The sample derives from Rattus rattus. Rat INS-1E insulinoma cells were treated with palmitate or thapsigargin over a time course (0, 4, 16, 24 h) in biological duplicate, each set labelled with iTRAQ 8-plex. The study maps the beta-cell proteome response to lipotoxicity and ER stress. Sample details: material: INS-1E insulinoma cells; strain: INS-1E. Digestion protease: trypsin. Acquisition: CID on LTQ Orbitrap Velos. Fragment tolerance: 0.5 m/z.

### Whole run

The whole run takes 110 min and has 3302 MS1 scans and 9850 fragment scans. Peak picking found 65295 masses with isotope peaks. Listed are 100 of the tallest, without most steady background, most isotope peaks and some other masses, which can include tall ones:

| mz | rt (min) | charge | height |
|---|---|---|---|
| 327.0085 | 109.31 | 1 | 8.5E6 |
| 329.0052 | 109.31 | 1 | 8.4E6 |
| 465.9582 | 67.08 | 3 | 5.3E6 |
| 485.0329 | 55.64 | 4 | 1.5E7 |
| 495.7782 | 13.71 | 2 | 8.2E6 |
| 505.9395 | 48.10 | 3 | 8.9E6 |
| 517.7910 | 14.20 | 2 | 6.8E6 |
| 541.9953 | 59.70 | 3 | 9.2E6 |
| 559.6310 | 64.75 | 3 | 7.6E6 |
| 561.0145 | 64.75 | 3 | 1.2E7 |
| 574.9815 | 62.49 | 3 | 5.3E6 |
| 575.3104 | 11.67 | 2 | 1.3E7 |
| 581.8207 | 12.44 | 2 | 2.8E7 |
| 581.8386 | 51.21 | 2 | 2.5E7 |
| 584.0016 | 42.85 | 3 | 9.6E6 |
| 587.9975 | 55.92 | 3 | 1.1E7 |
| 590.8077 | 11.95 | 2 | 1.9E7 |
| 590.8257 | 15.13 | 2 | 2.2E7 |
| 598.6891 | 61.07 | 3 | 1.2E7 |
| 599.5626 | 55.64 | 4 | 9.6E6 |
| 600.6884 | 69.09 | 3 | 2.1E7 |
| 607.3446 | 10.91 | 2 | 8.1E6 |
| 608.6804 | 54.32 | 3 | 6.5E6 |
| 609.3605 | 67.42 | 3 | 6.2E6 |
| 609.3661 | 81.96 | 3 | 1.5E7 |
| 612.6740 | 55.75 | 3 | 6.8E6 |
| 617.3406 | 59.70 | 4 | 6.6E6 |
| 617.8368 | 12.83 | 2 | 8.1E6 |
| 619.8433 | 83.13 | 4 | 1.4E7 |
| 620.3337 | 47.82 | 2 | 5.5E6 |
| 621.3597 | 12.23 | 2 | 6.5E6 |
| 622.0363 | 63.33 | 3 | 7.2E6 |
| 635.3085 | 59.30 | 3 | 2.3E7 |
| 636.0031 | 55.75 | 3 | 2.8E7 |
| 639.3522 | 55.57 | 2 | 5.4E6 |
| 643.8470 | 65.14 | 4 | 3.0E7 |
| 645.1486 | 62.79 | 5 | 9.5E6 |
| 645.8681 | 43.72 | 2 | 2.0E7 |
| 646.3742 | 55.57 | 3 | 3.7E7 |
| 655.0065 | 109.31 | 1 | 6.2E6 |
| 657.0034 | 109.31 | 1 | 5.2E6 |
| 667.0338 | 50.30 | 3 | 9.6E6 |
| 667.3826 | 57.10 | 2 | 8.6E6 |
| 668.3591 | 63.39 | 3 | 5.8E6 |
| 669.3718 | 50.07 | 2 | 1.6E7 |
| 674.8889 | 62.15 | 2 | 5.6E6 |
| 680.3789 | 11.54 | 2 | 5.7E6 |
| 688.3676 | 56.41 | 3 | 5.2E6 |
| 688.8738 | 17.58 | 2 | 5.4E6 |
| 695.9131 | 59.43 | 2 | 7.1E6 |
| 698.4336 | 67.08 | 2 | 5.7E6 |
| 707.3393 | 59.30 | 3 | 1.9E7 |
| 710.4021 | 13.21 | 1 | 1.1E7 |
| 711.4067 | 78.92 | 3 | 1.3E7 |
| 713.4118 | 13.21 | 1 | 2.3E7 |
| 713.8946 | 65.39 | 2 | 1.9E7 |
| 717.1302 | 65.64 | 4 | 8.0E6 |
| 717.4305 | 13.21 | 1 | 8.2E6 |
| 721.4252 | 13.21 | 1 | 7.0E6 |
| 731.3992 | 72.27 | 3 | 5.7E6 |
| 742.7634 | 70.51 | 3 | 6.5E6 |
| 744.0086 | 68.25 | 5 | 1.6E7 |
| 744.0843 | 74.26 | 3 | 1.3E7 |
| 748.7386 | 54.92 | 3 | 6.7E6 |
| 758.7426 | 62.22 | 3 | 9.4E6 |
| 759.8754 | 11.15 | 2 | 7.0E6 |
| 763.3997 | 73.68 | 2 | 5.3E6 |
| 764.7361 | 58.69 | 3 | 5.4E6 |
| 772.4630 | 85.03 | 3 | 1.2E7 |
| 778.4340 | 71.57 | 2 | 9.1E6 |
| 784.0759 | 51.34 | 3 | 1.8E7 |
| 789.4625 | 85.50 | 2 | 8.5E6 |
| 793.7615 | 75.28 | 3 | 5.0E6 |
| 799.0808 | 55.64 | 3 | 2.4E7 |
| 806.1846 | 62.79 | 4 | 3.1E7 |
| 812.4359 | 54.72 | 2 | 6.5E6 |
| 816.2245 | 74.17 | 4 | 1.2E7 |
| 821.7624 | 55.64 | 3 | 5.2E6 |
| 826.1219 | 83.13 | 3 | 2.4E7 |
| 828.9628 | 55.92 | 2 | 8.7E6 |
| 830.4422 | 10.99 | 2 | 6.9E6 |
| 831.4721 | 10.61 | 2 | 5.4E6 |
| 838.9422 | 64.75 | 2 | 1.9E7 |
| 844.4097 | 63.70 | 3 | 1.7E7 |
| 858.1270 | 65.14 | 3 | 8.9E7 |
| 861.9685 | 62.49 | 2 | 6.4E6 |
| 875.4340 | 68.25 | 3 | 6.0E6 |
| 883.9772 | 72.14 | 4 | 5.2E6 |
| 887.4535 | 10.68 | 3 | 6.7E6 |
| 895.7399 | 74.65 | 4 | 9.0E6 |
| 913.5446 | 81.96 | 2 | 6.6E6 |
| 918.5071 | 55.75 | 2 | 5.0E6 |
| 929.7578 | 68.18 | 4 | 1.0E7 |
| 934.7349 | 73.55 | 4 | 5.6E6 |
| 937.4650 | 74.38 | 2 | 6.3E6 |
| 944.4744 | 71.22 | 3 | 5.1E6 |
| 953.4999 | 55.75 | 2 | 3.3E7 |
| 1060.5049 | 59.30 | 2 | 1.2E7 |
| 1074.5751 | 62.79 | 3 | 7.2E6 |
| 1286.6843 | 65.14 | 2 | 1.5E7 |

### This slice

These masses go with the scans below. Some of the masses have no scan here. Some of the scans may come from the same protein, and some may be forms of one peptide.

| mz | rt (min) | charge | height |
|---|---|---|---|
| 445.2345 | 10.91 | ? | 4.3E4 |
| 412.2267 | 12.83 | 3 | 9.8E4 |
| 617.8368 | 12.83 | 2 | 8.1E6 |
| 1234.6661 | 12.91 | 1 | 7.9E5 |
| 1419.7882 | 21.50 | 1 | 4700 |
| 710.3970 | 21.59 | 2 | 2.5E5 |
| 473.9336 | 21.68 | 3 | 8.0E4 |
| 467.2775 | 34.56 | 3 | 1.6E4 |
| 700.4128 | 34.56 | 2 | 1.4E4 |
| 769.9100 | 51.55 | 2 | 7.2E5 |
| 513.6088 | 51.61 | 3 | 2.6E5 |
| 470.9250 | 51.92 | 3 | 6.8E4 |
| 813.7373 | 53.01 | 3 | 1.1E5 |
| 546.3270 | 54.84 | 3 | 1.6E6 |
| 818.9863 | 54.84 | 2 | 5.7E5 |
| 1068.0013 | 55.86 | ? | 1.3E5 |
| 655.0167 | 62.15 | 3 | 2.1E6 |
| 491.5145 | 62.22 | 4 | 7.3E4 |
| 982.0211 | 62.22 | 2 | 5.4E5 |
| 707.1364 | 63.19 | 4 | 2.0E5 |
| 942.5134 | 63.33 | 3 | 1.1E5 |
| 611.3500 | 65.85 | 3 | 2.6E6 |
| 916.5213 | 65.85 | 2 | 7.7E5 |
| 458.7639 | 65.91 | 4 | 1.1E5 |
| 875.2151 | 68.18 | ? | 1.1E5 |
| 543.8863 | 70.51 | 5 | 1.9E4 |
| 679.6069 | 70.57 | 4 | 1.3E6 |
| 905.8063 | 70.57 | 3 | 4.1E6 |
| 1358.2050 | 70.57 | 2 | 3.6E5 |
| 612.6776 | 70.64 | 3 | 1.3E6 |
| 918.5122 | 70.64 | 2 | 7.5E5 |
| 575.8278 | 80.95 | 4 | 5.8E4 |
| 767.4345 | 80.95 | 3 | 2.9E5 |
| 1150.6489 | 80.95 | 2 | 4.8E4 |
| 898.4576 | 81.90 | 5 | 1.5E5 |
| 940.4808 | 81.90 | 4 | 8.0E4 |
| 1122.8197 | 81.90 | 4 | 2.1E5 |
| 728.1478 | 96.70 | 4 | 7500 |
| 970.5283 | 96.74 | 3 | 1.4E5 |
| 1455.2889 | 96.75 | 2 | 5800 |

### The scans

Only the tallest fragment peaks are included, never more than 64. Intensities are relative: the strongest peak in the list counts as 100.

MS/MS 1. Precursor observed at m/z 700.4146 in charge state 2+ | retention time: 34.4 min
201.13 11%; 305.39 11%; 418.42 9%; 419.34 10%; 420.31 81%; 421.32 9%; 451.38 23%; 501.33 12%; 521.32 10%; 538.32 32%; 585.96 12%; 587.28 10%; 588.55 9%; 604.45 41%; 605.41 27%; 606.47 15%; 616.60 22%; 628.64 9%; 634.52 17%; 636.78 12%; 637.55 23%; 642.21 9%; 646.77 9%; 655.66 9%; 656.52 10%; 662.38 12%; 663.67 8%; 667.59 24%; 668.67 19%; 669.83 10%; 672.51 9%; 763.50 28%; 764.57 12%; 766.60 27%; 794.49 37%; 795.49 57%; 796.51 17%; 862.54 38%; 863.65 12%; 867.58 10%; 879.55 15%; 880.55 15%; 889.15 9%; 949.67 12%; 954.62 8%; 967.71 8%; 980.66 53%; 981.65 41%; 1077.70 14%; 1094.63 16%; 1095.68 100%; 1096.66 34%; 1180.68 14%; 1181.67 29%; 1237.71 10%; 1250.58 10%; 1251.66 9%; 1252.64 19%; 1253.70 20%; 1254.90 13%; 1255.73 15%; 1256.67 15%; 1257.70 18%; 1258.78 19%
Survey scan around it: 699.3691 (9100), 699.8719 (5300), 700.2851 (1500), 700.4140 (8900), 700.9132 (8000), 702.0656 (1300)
Likeliest peptide: (itraq8)-DTIEVSK(itraq8)
How sure: 0.90
Competing matches: none
Matched peaks: 451.38 (y1 +K(itraq8)), 538.32 (y2 +S), 637.55 (y3 +V), 766.60 (y4 +E), 879.55 (y5 +I), 980.66 (y6 +T), 420.31 (b1 +(itraq8)-D), 521.32 (b2 +T), 634.52 (b3 +I), 763.50 (b4 +E), 862.54 (b5 +V), 949.67 (b6 +S), 421.32 (b1 iso1), 764.57 (b4 iso1), 863.65 (b5 iso1), 981.65 (y6 iso1)

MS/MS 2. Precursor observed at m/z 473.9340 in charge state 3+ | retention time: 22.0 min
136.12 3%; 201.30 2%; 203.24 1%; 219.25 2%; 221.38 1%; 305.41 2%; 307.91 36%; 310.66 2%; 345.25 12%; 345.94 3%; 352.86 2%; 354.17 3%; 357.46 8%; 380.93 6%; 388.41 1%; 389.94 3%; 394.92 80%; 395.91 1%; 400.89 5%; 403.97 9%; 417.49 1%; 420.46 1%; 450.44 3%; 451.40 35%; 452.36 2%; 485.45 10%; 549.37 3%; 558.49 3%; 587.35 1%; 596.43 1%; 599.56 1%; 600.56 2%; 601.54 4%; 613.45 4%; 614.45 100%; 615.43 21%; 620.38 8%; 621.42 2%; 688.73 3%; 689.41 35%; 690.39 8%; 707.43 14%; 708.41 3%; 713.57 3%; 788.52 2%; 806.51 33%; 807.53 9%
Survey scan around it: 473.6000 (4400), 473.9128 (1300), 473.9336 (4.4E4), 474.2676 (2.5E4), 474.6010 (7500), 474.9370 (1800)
Likeliest peptide: (itraq8)-DEASVYK(itraq8)
How sure: 0.99
Competing matches: none
Matched peaks: 451.40 (y1 +K(itraq8)), 614.45 (y2 +Y), 307.91 (y2²⁺), 713.57 (y3 +V), 357.46 (y3²⁺), 400.89 (y4²⁺ +S), 549.37 (b2 +(itraq8)-DE), 620.38 (b3 +A), 707.43 (b4 +S), 354.17 (b4²⁺), 806.51 (b5 +V), 403.97 (b5²⁺), 485.45 (b6²⁺ +Y), 689.41 (b4-H2O), 345.25 (b4-H2O²⁺), 788.52 (b5-H2O), 394.92 (b5-H2O²⁺), 136.12 (imm(Y)), 452.36 (y1 iso1), 615.43 (y2 iso1), 621.42 (b3 iso1), 690.39 (b4-H2O iso1), 708.41 (b4 iso1), 807.53 (b5 iso1)

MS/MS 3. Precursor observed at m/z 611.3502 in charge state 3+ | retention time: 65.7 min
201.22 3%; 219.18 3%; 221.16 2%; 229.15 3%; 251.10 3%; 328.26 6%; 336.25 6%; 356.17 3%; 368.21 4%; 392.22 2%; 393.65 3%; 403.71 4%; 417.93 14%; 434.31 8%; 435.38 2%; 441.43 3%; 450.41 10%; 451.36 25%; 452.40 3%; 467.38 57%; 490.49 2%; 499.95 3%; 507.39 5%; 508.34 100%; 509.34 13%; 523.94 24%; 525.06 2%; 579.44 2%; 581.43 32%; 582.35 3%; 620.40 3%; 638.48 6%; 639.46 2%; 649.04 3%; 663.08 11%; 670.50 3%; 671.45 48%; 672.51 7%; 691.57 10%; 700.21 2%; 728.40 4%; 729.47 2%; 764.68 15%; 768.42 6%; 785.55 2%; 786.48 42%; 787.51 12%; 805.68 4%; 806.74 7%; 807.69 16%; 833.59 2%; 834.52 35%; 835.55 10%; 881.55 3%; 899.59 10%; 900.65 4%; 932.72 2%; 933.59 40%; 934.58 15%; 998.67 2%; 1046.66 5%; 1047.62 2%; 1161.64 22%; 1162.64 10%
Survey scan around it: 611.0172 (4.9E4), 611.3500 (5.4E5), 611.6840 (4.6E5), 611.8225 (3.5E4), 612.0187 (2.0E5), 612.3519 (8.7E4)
Likeliest peptide: (itraq8)-EFGPVVIDYGK(itraq8)
How sure: 0.99
Competing matches: none
Matched peaks: 451.36 (y1 +K(itraq8)), 508.34 (y2 +G), 671.45 (y3 +Y), 336.25 (y3²⁺), 786.48 (y4 +D), 899.59 (y5 +I), 450.41 (y5²⁺), 998.67 (y6 +V), 499.95 (y6²⁺), 700.21 (y10²⁺), 434.31 (b1 +(itraq8)-E), 638.48 (b3 +FG), 834.52 (b5 +PV), 417.93 (b5²⁺), 933.59 (b6 +V), 467.38 (b6²⁺), 1046.66 (b7 +I), 523.94 (b7²⁺), 1161.64 (b8 +D), 663.08 (b9²⁺ +Y), 691.57 (b10²⁺ +G), 768.42 (y4-H2O), 881.55 (y5-H2O), 441.43 (y5-H2O²⁺), 620.40 (b3-H2O), 581.43 (b8²⁺ or b2), 435.38 (b1 iso1), 452.40 (y1 iso1), 509.34 (y2 iso1), 639.46 (b3 iso1), 672.51 (y3 iso1), 787.51 (y4 iso1), 835.55 (b5 iso1), 900.65 (y5 iso1), 934.58 (b6 iso1), 1047.62 (b7 iso1), 1162.64 (b8 iso1)

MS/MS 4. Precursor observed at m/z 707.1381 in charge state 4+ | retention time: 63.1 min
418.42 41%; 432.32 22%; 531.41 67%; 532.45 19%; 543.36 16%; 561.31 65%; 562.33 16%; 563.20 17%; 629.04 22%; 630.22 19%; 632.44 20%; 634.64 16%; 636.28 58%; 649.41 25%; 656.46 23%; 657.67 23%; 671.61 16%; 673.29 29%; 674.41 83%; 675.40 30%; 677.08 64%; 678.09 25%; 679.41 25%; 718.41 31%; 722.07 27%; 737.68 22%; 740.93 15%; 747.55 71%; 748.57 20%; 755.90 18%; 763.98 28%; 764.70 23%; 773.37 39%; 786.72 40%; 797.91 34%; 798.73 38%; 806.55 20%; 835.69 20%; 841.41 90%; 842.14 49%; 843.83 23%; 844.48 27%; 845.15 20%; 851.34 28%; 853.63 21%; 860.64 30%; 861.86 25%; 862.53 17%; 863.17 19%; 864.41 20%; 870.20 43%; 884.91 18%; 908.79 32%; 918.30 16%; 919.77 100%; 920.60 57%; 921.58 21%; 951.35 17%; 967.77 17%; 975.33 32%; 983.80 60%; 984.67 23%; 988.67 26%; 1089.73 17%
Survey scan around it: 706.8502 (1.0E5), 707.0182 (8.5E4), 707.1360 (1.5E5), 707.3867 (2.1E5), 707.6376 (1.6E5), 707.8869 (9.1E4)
Likeliest peptide: (itraq8)-LITDLQDQNQK(itraq8)M(ox)VLEQER
How sure: 0.99
Competing matches: none
Matched peaks: 432.32 (y3 +QER), 561.31 (y4 +E), 674.41 (y5 +L), 773.37 (y6 +V), 677.08 (y8²⁺ +K(itraq8)M(ox)), 740.93 (y9²⁺ +Q), 797.91 (y10²⁺ +N), 919.77 (y12²⁺ +DQ), 983.80 (y13²⁺ +Q), 418.42 (b1 +(itraq8)-L), 531.41 (b2 +I), 632.44 (b3 +T), 747.55 (b4 +D), 860.64 (b5 +L), 988.67 (b6 +Q), 737.68 (b10²⁺), 543.36 (y4-H2O), 532.45 (b2 iso1), 562.33 (y4 iso1), 675.40 (y5 iso1), 748.57 (b4 iso1)

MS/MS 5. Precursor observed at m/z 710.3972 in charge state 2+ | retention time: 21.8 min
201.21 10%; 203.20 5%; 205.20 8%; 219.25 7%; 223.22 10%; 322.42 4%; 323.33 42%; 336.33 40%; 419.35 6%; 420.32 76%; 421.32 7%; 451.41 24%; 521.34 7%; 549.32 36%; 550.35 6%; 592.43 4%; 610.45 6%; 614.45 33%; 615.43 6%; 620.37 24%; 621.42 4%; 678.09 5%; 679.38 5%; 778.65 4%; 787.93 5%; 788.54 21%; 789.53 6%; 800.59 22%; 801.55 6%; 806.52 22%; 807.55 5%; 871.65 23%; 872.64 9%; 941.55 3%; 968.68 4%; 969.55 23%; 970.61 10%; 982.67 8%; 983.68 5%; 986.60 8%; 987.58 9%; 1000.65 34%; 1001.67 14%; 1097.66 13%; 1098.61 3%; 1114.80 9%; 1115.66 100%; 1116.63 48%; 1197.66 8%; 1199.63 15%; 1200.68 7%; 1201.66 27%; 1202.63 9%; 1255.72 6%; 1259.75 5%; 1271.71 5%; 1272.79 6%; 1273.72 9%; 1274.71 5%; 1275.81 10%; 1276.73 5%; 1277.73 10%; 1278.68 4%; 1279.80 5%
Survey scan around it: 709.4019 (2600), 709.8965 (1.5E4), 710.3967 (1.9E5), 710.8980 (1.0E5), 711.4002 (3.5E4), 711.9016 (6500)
The same neutral mass as scan 2, in a different charge state and at about the same time. Recurring here: scan 2's b2, b3, b5, y1 and y2.
Likeliest peptide: (itraq8)-DEASVYK(itraq8)
How sure: 0.99
Competing matches: none
Matched peaks: 451.41 (y1 +K(itraq8)), 614.45 (y2 +Y), 800.59 (y4 +SV), 871.65 (y5 +A), 1000.65 (y6 +E), 420.32 (b1 +(itraq8)-D), 549.32 (b2 +E), 620.37 (b3 +A), 806.52 (b5 +SV), 969.55 (b6 +Y), 982.67 (y6-H2O), 788.54 (b5-H2O), 521.34 (a2), 592.43 (a3), 679.38 (a4), 941.55 (a6), 421.32 (b1 iso1), 550.35 (b2 iso1), 615.43 (y2 iso1), 621.42 (b3 iso1), 789.53 (b5-H2O iso1), 801.55 (y4 iso1), 807.55 (b5 iso1), 872.64 (y5 iso1), 970.61 (b6 iso1), 1001.67 (y6 iso1)

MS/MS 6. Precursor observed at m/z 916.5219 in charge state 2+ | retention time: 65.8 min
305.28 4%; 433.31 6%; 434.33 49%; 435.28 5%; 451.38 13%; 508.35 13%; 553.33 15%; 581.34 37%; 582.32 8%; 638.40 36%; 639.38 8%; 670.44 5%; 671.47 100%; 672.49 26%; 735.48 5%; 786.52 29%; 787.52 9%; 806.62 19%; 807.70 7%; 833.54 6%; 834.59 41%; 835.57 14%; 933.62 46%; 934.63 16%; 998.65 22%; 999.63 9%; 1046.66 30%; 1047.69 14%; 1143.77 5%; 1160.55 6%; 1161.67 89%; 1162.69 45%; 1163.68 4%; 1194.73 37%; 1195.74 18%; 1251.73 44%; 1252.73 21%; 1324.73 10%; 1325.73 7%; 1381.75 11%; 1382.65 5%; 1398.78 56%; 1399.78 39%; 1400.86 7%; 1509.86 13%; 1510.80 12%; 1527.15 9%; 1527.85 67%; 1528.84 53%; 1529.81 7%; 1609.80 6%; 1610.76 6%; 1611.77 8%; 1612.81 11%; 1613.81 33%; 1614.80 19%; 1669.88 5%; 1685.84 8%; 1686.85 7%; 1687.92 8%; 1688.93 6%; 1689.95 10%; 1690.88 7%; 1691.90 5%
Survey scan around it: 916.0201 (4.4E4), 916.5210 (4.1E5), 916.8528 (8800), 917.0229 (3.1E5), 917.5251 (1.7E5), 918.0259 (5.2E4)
Same neutral mass as scan 3, in a different charge state and at about the same time. The peaks in common include that scan's b6, b7, b8, y1, y2, y3, y4 and y6.
Likeliest peptide: (itraq8)-EFGPVVIDYGK(itraq8)
How sure: 0.99
Competing matches: none
Matched peaks: 451.38 (y1 +K(itraq8)), 508.35 (y2 +G), 671.47 (y3 +Y), 786.52 (y4 +D), 998.65 (y6 +VI), 1194.73 (y8 +PV), 1251.73 (y9 +G), 1398.78 (y10 +F), 434.33 (b1 +(itraq8)-E), 581.34 (b2 +F), 638.40 (b3 +G), 735.48 (b4 +P), 834.59 (b5 +V), 933.62 (b6 +V), 1046.66 (b7 +I), 1161.67 (b8 +D), 1324.73 (b9 +Y), 1381.75 (b10 +G), 433.31 (y1-H2O), 1143.77 (b8-H2O), 553.33 (a2), 806.62 (a5), 435.28 (b1 iso1), 582.32 (b2 iso1), 639.38 (b3 iso1), 672.49 (y3 iso1), 787.52 (y4 iso1), 835.57 (b5 iso1), 934.63 (b6 iso1), 999.63 (y6 iso1), 1047.69 (b7 iso1), 1162.69 (b8 iso1), 1195.74 (y8 iso1), 1252.73 (y9 iso1), 1325.73 (b9 iso1), 1382.65 (b10 iso1), 1399.78 (y10 iso1)

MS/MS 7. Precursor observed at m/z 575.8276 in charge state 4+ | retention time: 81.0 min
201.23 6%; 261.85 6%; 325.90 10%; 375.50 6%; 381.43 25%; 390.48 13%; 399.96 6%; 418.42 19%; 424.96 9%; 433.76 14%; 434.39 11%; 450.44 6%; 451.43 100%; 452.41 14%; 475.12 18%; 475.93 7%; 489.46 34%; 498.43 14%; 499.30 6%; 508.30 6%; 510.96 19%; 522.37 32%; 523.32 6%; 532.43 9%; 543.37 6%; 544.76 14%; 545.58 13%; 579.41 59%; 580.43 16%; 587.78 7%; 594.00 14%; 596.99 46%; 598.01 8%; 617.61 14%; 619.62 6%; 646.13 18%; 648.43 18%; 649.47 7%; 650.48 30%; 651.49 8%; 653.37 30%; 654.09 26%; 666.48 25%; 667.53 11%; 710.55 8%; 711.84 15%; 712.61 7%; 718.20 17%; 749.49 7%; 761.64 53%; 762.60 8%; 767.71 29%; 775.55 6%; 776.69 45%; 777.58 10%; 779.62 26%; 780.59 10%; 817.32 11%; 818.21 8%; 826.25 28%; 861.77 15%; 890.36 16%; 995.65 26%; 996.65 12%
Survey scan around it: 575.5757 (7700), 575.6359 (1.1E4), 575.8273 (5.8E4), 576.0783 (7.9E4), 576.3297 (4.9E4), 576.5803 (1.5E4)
Likeliest peptide: (itraq8)-LFTLSELENAEVAGAK(itraq8)
How sure: 0.99
Competing matches: none
Matched peaks: 451.43 (y1 +K(itraq8)), 522.37 (y2 +A), 261.85 (y2²⁺), 579.41 (y3 +G), 650.48 (y4 +A), 325.90 (y4²⁺), 749.49 (y5 +V), 375.50 (y5²⁺), 532.43 (y8²⁺ +NAE), 596.99 (y9²⁺ +E), 653.37 (y10²⁺ +L), 718.20 (y11²⁺ +E), 761.64 (y12²⁺ +S), 418.42 (b1 +(itraq8)-L), 666.48 (b3 +FT), 779.62 (b4 +L), 995.65 (b6 +SE), 619.62 (b8²⁺ +LE), 711.84 (b10²⁺ +NA), 776.69 (b11²⁺ +E), 826.25 (b12²⁺ +V), 861.77 (b13²⁺ +A), 890.36 (b14²⁺ +G), 434.39 (y1-NH3), 648.43 (b3-H2O), 767.71 (b11-H2O²⁺), 390.48 (b4²⁺ or a1), 452.41 (y1 iso1), 580.43 (y3 iso1), 649.47 (b3-H2O iso1), 651.49 (y4 iso1), 667.53 (b3 iso1), 780.59 (b4 iso1), 996.65 (b6 iso1)

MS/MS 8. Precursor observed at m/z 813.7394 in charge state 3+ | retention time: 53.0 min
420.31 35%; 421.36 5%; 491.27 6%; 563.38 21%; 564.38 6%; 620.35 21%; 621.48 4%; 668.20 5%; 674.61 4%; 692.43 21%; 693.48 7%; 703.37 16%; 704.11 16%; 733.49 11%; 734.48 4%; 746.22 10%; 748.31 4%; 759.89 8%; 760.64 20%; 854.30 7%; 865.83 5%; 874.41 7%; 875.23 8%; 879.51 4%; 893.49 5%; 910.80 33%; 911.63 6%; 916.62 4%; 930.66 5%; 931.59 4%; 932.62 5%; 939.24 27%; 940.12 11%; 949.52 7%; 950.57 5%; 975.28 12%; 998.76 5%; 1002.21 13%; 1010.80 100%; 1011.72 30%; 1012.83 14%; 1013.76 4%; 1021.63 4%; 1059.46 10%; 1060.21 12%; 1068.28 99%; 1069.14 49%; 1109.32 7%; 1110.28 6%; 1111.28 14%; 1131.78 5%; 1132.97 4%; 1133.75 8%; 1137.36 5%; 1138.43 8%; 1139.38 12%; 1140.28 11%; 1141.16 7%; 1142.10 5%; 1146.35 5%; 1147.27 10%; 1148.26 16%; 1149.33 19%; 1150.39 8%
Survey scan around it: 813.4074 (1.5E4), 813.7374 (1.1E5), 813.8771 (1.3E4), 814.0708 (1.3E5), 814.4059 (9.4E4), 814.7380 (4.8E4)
Likeliest peptide: (itraq8)-DAELC(cam)QAQNRQEEFLQR
How sure: 0.99
Competing matches: none
Matched peaks: 563.38 (y4), 692.43 (y5 +E), 949.52 (y7 +QE), 910.80 (y14²⁺), 975.28 (y15²⁺ +E), 1010.80 (y16²⁺ +A), 420.31 (b1 +(itraq8)-D), 491.27 (b2 +A), 620.35 (b3 +E), 733.49 (b4 +L), 893.49 (b5 +C(cam)), 1021.63 (b6 +Q), 746.22 (b10²⁺), 874.41 (b12²⁺ +QE), 939.24 (b13²⁺ +E), 1060.21 (b15-H2O²⁺), 421.36 (b1 iso1), 564.38 (y4 iso1), 621.48 (b3 iso1), 693.48 (y5 iso1), 734.48 (b4 iso1), 950.57 (y7 iso1)

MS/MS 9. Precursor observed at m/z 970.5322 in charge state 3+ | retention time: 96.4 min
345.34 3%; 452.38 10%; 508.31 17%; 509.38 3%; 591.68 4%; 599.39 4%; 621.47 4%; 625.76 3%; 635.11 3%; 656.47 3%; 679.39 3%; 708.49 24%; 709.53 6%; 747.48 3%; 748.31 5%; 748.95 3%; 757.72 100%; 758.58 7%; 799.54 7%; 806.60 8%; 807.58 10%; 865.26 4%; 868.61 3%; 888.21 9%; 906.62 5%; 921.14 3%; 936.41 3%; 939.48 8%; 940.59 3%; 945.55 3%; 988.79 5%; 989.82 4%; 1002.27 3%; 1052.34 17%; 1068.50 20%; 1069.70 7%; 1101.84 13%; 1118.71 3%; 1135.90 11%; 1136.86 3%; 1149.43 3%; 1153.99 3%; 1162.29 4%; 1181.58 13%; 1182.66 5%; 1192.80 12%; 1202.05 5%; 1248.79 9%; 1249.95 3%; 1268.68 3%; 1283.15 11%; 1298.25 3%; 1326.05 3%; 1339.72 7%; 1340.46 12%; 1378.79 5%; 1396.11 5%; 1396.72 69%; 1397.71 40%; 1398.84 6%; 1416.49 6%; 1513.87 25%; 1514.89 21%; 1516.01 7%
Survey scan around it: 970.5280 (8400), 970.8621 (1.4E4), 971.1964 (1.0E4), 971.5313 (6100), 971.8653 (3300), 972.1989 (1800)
Likeliest peptide: (itraq8)-FFGPDAEISQPPALSQLVSLYLGR
How sure: 0.90
Competing matches: none
Matched peaks: 345.34 (y3 +LGR), 508.31 (y4 +Y), 621.47 (y5 +L), 708.49 (y6 +S), 807.58 (y7 +V), 1248.79 (y11), 1513.87 (y14 +PPA), 757.72 (y14²⁺), 452.38 (b1 +(itraq8)-F), 599.39 (b2 +F), 656.47 (b3 +G), 868.61 (b5 +PD), 939.48 (b6 +A), 1068.50 (b7 +E), 1181.58 (b8 +I), 1268.68 (b9 +S), 1396.72 (b10 +Q), 888.21 (b14²⁺), 1052.34 (b17²⁺ +SQL), 1101.84 (b18²⁺ +V), 1283.15 (b21²⁺ +SLY), 1339.72 (b22²⁺ +L), 1378.79 (b10-H2O), 1192.80 (b20-H2O²⁺), 509.38 (y4 iso1), 709.53 (y6 iso1), 940.59 (b6 iso1), 1182.66 (b8 iso1), 1249.95 (y11 iso1), 1397.71 (b10 iso1), 1514.89 (y14 iso1)

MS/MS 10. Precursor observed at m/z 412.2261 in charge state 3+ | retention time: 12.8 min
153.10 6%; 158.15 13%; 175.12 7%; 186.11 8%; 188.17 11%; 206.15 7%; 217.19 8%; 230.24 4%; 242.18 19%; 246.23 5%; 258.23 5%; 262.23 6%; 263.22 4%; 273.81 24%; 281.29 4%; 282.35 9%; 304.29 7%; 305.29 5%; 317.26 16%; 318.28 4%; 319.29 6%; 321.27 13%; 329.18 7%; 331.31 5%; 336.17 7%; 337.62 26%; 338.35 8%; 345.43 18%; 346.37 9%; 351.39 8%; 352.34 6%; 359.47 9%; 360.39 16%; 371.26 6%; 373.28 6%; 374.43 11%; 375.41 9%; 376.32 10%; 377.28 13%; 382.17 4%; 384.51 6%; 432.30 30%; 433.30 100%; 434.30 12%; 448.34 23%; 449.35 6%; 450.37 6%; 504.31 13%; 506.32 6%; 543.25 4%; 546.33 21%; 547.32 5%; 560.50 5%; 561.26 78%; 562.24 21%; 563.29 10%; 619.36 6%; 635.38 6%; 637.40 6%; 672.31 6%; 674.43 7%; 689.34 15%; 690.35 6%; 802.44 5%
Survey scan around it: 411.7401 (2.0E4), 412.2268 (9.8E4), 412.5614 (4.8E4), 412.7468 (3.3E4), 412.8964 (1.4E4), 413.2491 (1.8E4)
Likeliest peptide: (itraq8)-QLQEDAAR
How sure: 0.99
Competing matches: none
Matched peaks: 175.12 (y1 +R), 246.23 (y2 +A), 317.26 (y3 +A), 432.30 (y4 +D), 561.26 (y5 +E), 281.29 (y5²⁺), 689.34 (y6 +Q), 345.43 (y6²⁺), 802.44 (y7 +L), 433.30 (b1 +(itraq8)-Q), 546.33 (b2 +L), 273.81 (b2²⁺), 674.43 (b3 +Q), 158.15 (y1-NH3), 434.30 (b1 iso1), 547.32 (b2 iso1), 562.24 (y5 iso1), 690.35 (y6 iso1)

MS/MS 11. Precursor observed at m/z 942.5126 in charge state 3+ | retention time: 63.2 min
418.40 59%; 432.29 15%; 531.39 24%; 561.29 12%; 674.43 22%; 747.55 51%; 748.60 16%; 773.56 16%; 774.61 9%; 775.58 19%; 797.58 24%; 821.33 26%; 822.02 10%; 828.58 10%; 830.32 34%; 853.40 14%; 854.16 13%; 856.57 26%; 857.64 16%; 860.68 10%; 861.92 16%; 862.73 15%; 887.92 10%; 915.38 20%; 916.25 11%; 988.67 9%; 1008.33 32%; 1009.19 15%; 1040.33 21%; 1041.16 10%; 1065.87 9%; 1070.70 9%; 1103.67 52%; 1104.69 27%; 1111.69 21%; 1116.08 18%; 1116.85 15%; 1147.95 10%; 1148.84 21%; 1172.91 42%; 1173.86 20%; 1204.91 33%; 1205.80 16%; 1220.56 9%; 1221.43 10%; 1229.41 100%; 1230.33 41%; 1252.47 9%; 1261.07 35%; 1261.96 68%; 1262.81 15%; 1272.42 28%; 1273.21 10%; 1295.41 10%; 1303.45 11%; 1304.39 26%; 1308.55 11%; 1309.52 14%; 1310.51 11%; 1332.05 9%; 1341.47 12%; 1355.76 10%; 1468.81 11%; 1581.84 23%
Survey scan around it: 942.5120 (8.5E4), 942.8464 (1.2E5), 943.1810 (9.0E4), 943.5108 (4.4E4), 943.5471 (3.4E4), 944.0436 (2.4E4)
The same neutral mass as scan 4, in a different charge state and at about the same time. Recurring here: scan 4's b2, b4, b5, b6, y3, y4, y5 and y6.
Likeliest peptide: (itraq8)-LITDLQDQNQK(itraq8)M(ox)VLEQER
How sure: 0.99
Competing matches: none
Matched peaks: 432.29 (y3 +QER), 561.29 (y4 +E), 674.43 (y5 +L), 773.56 (y6 +V), 861.92 (y11²⁺), 1040.33 (y14²⁺ +LQD), 1204.91 (y17²⁺ +ITD), 418.40 (b1 +(itraq8)-L), 531.39 (b2 +I), 747.55 (b4 +TD), 860.68 (b5 +L), 988.67 (b6 +Q), 1103.67 (b7 +D), 1261.96 (b16²⁺), 748.60 (b4 iso1), 774.61 (y6 iso1), 1104.69 (b7 iso1)

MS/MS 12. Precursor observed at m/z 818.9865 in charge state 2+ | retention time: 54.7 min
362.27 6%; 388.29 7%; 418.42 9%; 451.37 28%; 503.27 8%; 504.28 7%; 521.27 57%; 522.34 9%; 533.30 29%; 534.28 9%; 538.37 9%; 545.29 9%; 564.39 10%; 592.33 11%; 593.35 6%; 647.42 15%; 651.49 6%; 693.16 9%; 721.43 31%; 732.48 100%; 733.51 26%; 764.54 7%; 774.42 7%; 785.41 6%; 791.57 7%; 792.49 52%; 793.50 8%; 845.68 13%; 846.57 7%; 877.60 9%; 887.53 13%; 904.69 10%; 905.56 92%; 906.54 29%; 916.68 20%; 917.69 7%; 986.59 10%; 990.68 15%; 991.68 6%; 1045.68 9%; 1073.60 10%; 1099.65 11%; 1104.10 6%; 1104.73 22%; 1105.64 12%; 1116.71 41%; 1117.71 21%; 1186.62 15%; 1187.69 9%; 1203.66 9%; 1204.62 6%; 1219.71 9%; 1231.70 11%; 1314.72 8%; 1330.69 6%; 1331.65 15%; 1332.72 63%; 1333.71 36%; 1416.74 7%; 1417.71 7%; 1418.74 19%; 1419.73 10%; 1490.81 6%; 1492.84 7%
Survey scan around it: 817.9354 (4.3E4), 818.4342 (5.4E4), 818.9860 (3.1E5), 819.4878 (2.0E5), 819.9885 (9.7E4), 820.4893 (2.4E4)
Likeliest peptide: (itraq8)-TDAEALPALK(itraq8)
How sure: 0.99
Competing matches: none
Matched peaks: 451.37 (y1 +K(itraq8)), 732.48 (y4 +PAL), 845.68 (y5 +L), 916.68 (y6 +A), 1045.68 (y7 +E), 1116.71 (y8 +A), 1231.70 (y9 +D), 521.27 (b2 +(itraq8)-TD), 592.33 (b3 +A), 721.43 (b4 +E), 792.49 (b5 +A), 905.56 (b6 +L), 1073.60 (b8 +PA), 1186.62 (b9 +L), 1099.65 (y8-NH3), 503.27 (b2-H2O), 774.42 (b5-H2O), 887.53 (b6-H2O), 764.54 (a5), 564.39 (a3 or y2), 522.34 (b2 iso1), 733.51 (y4 iso1), 793.50 (b5 iso1), 846.57 (y5 iso1), 906.54 (b6 iso1), 917.69 (y6 iso1), 1117.71 (y8 iso1), 1187.69 (b9 iso1)

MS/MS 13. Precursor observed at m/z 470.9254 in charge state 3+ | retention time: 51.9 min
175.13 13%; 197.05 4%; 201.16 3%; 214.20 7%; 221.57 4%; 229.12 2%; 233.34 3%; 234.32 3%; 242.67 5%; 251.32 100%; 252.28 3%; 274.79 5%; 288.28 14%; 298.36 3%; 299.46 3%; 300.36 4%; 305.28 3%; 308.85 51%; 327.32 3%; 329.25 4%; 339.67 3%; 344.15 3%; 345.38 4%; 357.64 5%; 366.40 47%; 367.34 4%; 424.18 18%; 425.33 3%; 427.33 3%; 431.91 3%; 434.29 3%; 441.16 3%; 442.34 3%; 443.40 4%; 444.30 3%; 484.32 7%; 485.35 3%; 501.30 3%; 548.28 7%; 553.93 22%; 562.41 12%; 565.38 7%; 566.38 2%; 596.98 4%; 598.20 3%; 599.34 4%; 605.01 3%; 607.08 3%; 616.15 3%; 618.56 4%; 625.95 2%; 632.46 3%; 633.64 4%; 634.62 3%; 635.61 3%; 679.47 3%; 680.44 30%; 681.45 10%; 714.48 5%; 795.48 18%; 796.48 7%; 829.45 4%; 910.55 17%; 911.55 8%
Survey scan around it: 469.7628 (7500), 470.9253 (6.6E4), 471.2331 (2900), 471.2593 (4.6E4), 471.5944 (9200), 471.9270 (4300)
Likeliest peptide: (itraq8)-FLDDDGRIR
How sure: 0.99
Competing matches: none
Matched peaks: 175.13 (y1 +R), 288.28 (y2 +I), 501.30 (y4 +GR), 251.32 (y4²⁺), 308.85 (y5²⁺ +D), 366.40 (y6²⁺ +D), 424.18 (y7²⁺ +D), 565.38 (b2 +(itraq8)-FL), 680.44 (b3 +D), 795.48 (b4 +D), 910.55 (b5 +D), 562.41 (b7²⁺ +GR), 427.33 (y3-NH3), 566.38 (b2 iso1), 681.45 (b3 iso1), 796.48 (b4 iso1), 911.55 (b5 iso1)

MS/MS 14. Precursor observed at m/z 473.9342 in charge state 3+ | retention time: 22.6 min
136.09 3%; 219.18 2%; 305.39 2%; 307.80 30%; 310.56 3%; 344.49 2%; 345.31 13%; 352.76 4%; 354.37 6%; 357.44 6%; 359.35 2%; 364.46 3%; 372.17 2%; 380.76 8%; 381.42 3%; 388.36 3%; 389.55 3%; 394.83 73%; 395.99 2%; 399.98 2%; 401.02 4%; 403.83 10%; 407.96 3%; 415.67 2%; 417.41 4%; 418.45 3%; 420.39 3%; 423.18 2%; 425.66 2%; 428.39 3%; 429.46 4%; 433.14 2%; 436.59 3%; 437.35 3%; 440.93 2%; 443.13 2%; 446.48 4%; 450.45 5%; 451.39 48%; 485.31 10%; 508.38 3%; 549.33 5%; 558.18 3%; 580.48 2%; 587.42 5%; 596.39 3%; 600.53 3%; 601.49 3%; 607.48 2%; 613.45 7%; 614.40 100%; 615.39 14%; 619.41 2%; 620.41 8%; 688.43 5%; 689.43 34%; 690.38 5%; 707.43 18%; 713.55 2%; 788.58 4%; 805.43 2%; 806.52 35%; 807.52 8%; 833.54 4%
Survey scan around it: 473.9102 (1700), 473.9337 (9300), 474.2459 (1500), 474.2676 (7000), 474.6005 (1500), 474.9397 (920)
Same precursor as scan 2. Shared peaks include that scan's b4, b5, b5²⁺, b6²⁺, y1, y2, y2²⁺ and y3.
Likeliest peptide: (itraq8)-DEASVYK(itraq8)
How sure: 0.99
Competing matches: none
Matched peaks: 451.39 (y1 +K(itraq8)), 614.40 (y2 +Y), 307.80 (y2²⁺), 713.55 (y3 +V), 420.39 (b1 +(itraq8)-D), 549.33 (b2 +E), 620.41 (b3 +A), 707.43 (b4 +S), 806.52 (b5 +V), 403.83 (b5²⁺), 485.31 (b6²⁺ +Y), 596.39 (y2-H2O), 689.43 (b4-H2O), 345.31 (b4-H2O²⁺), 394.83 (b5-H2O²⁺), 136.09 (imm(Y)), 615.39 (y2 iso1), 690.38 (b4-H2O iso1), 807.52 (b5 iso1)

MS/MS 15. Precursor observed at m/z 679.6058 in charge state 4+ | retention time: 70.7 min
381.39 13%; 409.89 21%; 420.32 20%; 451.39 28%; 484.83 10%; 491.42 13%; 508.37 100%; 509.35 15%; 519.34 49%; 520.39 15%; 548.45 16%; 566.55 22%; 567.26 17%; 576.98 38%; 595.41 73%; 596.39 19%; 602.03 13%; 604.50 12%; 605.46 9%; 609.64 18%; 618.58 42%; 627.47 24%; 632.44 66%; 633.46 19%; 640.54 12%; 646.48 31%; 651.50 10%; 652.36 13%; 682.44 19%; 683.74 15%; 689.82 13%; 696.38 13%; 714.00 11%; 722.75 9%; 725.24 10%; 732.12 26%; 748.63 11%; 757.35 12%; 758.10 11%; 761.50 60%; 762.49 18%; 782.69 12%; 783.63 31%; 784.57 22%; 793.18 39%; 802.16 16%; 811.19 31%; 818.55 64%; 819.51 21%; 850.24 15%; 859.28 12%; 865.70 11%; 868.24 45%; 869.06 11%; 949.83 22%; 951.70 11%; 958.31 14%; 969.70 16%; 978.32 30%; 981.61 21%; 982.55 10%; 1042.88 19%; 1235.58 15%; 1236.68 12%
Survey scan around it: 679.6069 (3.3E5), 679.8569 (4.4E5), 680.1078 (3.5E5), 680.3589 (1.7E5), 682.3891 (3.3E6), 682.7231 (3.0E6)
Likeliest peptide: (itraq8)-DVLEGYNGTIFAYGQTSSGK(itraq8)
How sure: 0.99
Competing matches: none
Matched peaks: 451.39 (y1 +K(itraq8)), 508.37 (y2 +G), 595.41 (y3 +S), 682.44 (y4 +S), 783.63 (y5 +T), 484.83 (y7²⁺ +GQ), 566.55 (y8²⁺ +Y), 602.03 (y9²⁺ +A), 732.12 (y11²⁺ +IF), 782.69 (y12²⁺ +T), 811.19 (y13²⁺ +G), 868.24 (y14²⁺ +N), 949.83 (y15²⁺ +Y), 978.32 (y16²⁺ +G), 1042.88 (y17²⁺ +E), 420.32 (b1 +(itraq8)-D), 519.34 (b2 +V), 632.44 (b3 +L), 761.50 (b4 +E), 818.55 (b5 +G), 981.61 (b6 +Y), 576.98 (b8²⁺ +NG), 793.18 (b12²⁺), 748.63 (b11-H2O²⁺), 865.70 (b13-H2O²⁺), 604.50 (a3), 491.42 (a2 or y2-NH3), 509.35 (y2 iso1), 520.39 (b2 iso1), 596.39 (y3 iso1), 633.46 (b3 iso1), 762.49 (b4 iso1), 819.51 (b5 iso1), 982.55 (b6 iso1)

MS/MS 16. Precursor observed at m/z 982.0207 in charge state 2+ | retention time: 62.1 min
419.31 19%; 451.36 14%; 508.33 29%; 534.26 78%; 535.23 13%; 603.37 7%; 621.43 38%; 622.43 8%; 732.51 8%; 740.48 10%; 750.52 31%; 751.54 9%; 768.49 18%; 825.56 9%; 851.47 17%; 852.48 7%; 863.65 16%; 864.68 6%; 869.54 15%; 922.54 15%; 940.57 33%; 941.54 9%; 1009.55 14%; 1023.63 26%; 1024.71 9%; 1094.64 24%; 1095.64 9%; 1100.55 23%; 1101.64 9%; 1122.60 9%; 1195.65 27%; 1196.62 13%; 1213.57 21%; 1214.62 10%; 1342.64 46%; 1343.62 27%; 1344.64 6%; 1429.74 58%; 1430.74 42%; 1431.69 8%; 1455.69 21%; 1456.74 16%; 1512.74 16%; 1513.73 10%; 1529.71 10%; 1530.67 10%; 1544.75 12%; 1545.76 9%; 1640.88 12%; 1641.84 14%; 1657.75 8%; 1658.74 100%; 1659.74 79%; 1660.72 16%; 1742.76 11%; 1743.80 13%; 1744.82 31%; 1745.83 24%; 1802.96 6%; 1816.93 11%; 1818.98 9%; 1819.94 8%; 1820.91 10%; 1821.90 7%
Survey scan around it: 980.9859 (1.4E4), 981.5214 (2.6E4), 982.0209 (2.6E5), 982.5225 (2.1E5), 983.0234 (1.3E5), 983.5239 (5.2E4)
Likeliest peptide: (itraq8)-NDSFTAC(cam)IELGK(itraq8)
How sure: 0.99
Competing matches: none
Matched peaks: 451.36 (y1 +K(itraq8)), 508.33 (y2 +G), 621.43 (y3 +L), 750.52 (y4 +E), 863.65 (y5 +I), 1023.63 (y6 +C(cam)), 1094.64 (y7 +A), 1195.65 (y8 +T), 1429.74 (y10 +SF), 1544.75 (y11 +D), 419.31 (b1 +(itraq8)-N), 534.26 (b2 +D), 768.49 (b4 +SF), 869.54 (b5 +T), 940.57 (b6 +A), 1100.55 (b7 +C(cam)), 1213.57 (b8 +I), 1455.69 (b10 +EL), 1512.74 (b11 +G), 732.51 (y4-H2O), 851.47 (b5-H2O), 922.54 (b6-H2O), 740.48 (a4), 1342.64 (b9 or y9), 535.23 (b2 iso1), 622.43 (y3 iso1), 751.54 (y4 iso1), 864.68 (y5 iso1), 941.54 (b6 iso1), 1024.71 (y6 iso1), 1095.64 (y7 iso1), 1101.64 (b7 iso1), 1214.62 (b8 iso1), 1430.74 (y10 iso1), 1456.74 (b10 iso1), 1513.73 (b11 iso1), 1545.76 (y11 iso1)

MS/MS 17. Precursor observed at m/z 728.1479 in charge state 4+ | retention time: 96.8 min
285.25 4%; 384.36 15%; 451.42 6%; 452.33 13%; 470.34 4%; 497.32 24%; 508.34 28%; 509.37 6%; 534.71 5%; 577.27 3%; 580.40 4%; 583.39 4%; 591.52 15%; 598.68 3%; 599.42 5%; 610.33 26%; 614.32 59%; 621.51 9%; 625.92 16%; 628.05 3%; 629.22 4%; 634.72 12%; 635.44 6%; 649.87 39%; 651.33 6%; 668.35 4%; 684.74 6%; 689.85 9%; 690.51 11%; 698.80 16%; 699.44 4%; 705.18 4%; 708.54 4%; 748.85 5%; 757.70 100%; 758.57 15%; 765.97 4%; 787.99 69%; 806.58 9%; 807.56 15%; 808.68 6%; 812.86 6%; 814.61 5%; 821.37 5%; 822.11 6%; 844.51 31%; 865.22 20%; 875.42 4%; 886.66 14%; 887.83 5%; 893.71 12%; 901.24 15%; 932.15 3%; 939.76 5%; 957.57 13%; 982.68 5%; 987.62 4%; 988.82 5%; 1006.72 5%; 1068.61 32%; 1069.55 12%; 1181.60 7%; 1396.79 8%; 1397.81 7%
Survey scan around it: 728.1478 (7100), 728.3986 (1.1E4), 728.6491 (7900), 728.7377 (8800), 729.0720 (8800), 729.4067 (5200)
The same neutral mass as scan 9, at another charge and at about the same time. The peaks in common include scan 9's b7, b8, b10, y4, y5, y6, y7 and y14²⁺.
Likeliest peptide: (itraq8)-FFGPDAEISQPPALSQLVSLYLGR
How sure: 0.90
Competing matches: none
Matched peaks: 508.34 (y4), 621.51 (y5 +L), 708.54 (y6 +S), 807.56 (y7 +V), 757.70 (y14²⁺), 865.22 (y16²⁺ +SQ), 452.33 (b1 +(itraq8)-F), 599.42 (b2 +F), 1068.61 (b7), 1181.60 (b8 +I), 591.52 (b8²⁺), 1396.79 (b10 +SQ), 690.51 (y6-H2O), 509.37 (y4 iso1), 808.68 (y7 iso1), 1069.55 (b7 iso1), 1397.81 (b10 iso1)

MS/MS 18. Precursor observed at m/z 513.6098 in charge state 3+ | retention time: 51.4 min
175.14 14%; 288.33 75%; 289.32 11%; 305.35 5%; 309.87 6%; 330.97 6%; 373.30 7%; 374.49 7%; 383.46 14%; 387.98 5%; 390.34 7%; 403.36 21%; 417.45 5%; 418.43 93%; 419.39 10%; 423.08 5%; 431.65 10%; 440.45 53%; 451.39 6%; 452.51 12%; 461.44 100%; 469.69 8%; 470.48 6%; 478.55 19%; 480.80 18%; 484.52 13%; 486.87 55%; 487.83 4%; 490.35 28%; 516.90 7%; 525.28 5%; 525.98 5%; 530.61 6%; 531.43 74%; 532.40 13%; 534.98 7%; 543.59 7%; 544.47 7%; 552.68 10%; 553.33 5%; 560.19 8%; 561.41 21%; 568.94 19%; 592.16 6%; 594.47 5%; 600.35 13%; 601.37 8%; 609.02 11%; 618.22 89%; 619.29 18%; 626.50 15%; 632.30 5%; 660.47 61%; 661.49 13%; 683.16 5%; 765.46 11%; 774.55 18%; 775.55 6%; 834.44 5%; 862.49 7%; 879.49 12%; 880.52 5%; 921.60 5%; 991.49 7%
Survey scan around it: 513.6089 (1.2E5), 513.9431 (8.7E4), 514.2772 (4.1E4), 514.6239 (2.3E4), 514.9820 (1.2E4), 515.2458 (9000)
Likeliest peptide: (itraq8)-LLENM(ox)QSDLR
How sure: 0.99
Competing matches: none
Matched peaks: 175.14 (y1 +R), 288.33 (y2 +L), 403.36 (y3 +D), 490.35 (y4 +S), 309.87 (y5²⁺ +Q), 765.46 (y6 +M(ox)), 383.46 (y6²⁺), 879.49 (y7 +N), 440.45 (y7²⁺), 561.41 (y9²⁺ +LE), 418.43 (b1 +(itraq8)-L), 531.43 (b2 +L), 660.47 (b3 +E), 774.55 (b4 +N), 921.60 (b5 +M(ox)), 461.44 (b5²⁺), 568.94 (b7²⁺ +QS), 626.50 (b8²⁺ +D), 683.16 (b9²⁺ +L), 600.35 (y5-H2O), 862.49 (y7-NH3), 991.49 (y8-NH3), 452.51 (b5-H2O²⁺), 390.34 (a1), 419.39 (b1 iso1), 532.40 (b2 iso1), 661.49 (b3 iso1), 775.55 (b4 iso1), 880.52 (y7 iso1)

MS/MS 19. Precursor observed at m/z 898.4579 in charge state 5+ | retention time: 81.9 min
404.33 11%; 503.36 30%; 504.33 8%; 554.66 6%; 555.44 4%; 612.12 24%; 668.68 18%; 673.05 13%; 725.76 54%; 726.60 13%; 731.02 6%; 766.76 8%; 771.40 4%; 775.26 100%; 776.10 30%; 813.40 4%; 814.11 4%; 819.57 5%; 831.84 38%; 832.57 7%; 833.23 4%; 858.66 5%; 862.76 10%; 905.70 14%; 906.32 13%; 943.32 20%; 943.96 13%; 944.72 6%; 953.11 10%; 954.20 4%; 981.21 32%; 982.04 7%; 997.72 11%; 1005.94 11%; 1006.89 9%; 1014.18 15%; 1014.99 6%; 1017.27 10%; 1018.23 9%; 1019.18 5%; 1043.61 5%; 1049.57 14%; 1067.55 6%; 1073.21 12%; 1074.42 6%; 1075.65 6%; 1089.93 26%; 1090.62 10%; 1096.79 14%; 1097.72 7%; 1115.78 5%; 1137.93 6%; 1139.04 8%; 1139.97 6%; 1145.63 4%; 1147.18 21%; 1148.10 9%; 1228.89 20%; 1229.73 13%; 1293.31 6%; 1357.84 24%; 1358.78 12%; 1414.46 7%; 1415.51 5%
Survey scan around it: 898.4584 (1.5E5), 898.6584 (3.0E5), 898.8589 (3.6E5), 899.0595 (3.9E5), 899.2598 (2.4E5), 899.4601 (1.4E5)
Likeliest peptide: (itraq8)-VVPEESEAQAEGC(cam)SEERTYEELLVNLNPIAQPLASRR
How sure: 0.90
Competing matches: none
Matched peaks: 612.12 (y11²⁺), 668.68 (y12²⁺ +L), 725.76 (y13²⁺ +N), 775.26 (y14²⁺ +V), 831.84 (y15²⁺ +L), 1017.27 (y18²⁺ +EEL), 1005.94 (y26³⁺), 404.33 (b1 +(itraq8)-V), 503.36 (b2 +V), 858.66 (b5 +PEE), 1145.63 (b8 +SEA), 1096.79 (b17²⁺), 1147.18 (b18²⁺ +T), 1228.89 (b19²⁺ +Y), 1293.31 (b20²⁺ +E), 1357.84 (b21²⁺ +E), 1414.46 (b22²⁺ +L), 1090.62 (y10-H2O), 504.33 (b2 iso1)

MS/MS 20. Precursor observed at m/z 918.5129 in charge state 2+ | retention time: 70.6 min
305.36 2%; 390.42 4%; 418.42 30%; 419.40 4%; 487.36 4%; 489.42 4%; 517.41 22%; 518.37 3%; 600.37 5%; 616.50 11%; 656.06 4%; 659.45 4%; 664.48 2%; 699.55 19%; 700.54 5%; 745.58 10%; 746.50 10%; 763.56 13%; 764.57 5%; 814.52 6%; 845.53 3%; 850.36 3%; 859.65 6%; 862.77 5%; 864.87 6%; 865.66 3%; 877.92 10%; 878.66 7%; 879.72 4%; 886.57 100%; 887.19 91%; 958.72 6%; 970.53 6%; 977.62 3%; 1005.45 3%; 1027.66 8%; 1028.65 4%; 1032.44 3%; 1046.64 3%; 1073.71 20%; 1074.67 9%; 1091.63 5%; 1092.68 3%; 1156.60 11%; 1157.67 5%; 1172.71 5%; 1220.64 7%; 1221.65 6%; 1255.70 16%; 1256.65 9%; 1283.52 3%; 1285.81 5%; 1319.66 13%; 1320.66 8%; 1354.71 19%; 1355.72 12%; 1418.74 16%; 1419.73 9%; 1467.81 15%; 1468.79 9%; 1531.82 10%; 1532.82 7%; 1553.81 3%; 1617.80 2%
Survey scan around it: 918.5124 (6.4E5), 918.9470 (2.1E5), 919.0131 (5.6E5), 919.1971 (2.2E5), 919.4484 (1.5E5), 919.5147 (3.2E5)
Likeliest peptide: (itraq8)-LVVENVDVLTQM(ox)R
How sure: 0.99
Competing matches: none
Matched peaks: 664.48 (y5), 763.56 (y6 +V), 878.66 (y7 +D), 977.62 (y8 +V), 1091.63 (y9 +N), 1220.64 (y10 +E), 1319.66 (y11 +V), 1418.74 (y12 +V), 418.42 (b1 +(itraq8)-L), 517.41 (b2 +V), 616.50 (b3 +V), 745.58 (b4 +E), 859.65 (b5 +N), 958.72 (b6 +V), 1073.71 (b7 +D), 1172.71 (b8 +V), 1285.81 (b9 +L), 746.50 (y6-NH3), 390.42 (a1), 419.40 (b1 iso1), 518.37 (b2 iso1), 764.57 (y6 iso1), 879.72 (y7 iso1), 1074.67 (b7 iso1), 1092.68 (y9 iso1), 1221.65 (y10 iso1), 1320.66 (y11 iso1), 1419.73 (y12 iso1)

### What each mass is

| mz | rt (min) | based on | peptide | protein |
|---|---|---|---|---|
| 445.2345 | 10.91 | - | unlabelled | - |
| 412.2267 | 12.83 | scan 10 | (itraq8)-QLQEDAAR | Sptbn1 |
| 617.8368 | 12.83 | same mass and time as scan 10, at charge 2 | (itraq8)-QLQEDAAR | Sptbn1 |
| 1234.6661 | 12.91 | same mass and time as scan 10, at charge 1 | (itraq8)-QLQEDAAR | Sptbn1 |
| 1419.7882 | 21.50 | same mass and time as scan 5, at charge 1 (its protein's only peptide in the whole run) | (itraq8)-DEASVYK(itraq8) | Oga (rests on one peptide) |
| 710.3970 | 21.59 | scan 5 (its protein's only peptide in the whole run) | (itraq8)-DEASVYK(itraq8) | Oga (rests on one peptide) |
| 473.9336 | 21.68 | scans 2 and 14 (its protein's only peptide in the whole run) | (itraq8)-DEASVYK(itraq8) | Oga (rests on one peptide) |
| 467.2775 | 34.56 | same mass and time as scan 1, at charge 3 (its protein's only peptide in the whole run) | (itraq8)-DTIEVSK(itraq8) | Lrp1 (rests on one peptide) |
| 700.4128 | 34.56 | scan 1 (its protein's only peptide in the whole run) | (itraq8)-DTIEVSK(itraq8) | Lrp1 (rests on one peptide) |
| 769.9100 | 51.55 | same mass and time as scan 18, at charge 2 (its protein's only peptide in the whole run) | (itraq8)-LLENM(ox)QSDLR | Mon2 (rests on one peptide) |
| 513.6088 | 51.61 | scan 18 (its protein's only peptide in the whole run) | (itraq8)-LLENM(ox)QSDLR | Mon2 (rests on one peptide) |
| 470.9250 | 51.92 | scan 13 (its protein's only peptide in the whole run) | (itraq8)-FLDDDGRIR | Cyp2s1 (rests on one peptide) |
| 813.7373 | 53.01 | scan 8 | (itraq8)-DAELC(cam)QAQNRQEEFLQR | Cdc42bpg |
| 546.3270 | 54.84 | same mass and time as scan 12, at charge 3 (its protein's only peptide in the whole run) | (itraq8)-TDAEALPALK(itraq8) | Papss1 (rests on one peptide) |
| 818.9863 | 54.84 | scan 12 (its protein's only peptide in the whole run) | (itraq8)-TDAEALPALK(itraq8) | Papss1 (rests on one peptide) |
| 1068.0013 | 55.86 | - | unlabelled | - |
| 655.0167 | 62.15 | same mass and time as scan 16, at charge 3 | (itraq8)-NDSFTAC(cam)IELGK(itraq8) | Sptbn1 |
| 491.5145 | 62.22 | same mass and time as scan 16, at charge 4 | (itraq8)-NDSFTAC(cam)IELGK(itraq8) | Sptbn1 |
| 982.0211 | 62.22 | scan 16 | (itraq8)-NDSFTAC(cam)IELGK(itraq8) | Sptbn1 |
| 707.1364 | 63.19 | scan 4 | (itraq8)-LITDLQDQNQK(itraq8)M(ox)VLEQER | Kif5b |
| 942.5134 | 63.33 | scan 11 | (itraq8)-LITDLQDQNQK(itraq8)M(ox)VLEQER | Kif5b |
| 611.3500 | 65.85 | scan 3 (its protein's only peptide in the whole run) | (itraq8)-EFGPVVIDYGK(itraq8) | Dync1h1 (rests on one peptide) |
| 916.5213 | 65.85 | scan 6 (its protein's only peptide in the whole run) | (itraq8)-EFGPVVIDYGK(itraq8) | Dync1h1 (rests on one peptide) |
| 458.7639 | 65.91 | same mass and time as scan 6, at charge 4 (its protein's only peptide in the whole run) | (itraq8)-EFGPVVIDYGK(itraq8) | Dync1h1 (rests on one peptide) |
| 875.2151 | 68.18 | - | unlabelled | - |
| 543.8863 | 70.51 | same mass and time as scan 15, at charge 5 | (itraq8)-DVLEGYNGTIFAYGQTSSGK(itraq8) | Kif5b (or a close relative) |
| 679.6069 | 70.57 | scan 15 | (itraq8)-DVLEGYNGTIFAYGQTSSGK(itraq8) | Kif5b (or a close relative) |
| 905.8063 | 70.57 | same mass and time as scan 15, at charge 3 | (itraq8)-DVLEGYNGTIFAYGQTSSGK(itraq8) | Kif5b (or a close relative) |
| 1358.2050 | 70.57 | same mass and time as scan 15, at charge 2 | (itraq8)-DVLEGYNGTIFAYGQTSSGK(itraq8) | Kif5b (or a close relative) |
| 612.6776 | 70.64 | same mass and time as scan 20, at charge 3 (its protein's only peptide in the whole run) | (itraq8)-LVVENVDVLTQM(ox)R | Nckap1 (rests on one peptide) |
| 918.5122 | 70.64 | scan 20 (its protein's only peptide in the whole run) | (itraq8)-LVVENVDVLTQM(ox)R | Nckap1 (rests on one peptide) |
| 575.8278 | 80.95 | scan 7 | (itraq8)-LFTLSELENAEVAGAK(itraq8) | Cdc42bpg |
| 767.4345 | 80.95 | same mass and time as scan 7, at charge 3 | (itraq8)-LFTLSELENAEVAGAK(itraq8) | Cdc42bpg |
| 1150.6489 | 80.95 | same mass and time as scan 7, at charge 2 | (itraq8)-LFTLSELENAEVAGAK(itraq8) | Cdc42bpg |
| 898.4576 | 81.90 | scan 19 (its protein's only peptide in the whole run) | (itraq8)-VVPEESEAQAEGC(cam)SEERTYEELLVNLNPIAQPLASRR | Nhp2 (rests on one peptide) |
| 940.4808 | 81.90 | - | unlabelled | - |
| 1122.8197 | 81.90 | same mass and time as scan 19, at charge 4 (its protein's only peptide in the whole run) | (itraq8)-VVPEESEAQAEGC(cam)SEERTYEELLVNLNPIAQPLASRR | Nhp2 (rests on one peptide) |
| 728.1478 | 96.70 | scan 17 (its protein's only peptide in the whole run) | (itraq8)-FFGPDAEISQPPALSQLVSLYLGR | Tcf25 (rests on one peptide) |
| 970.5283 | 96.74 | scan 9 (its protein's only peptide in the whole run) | (itraq8)-FFGPDAEISQPPALSQLVSLYLGR | Tcf25 (rests on one peptide) |
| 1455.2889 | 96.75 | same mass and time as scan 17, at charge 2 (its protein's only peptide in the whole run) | (itraq8)-FFGPDAEISQPPALSQLVSLYLGR | Tcf25 (rests on one peptide) |

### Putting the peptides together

- Scans 4, 11 and 15: 2 peptides of Kinesin-1 heavy chain (Kif5b, Q2PQA9, Rattus norvegicus). These scans cover residues 72-91 and 729-746 of its 963 residues. 1 of the peptides could also come from a close relative.
- Scans 7 and 8: 2 peptides of non-specific serine/threonine protein kinase (Cdc42bpg, D3Z837, Rattus norvegicus). These scans cover residues 516-532 and 1163-1178 of its 1557 residues.
- Scans 10 and 16: 2 peptides of Spectrin beta chain (Sptbn1, A6JQC5, Rattus norvegicus). These scans cover residues 1862-1869 and 1964-1975 of its 2363 residues.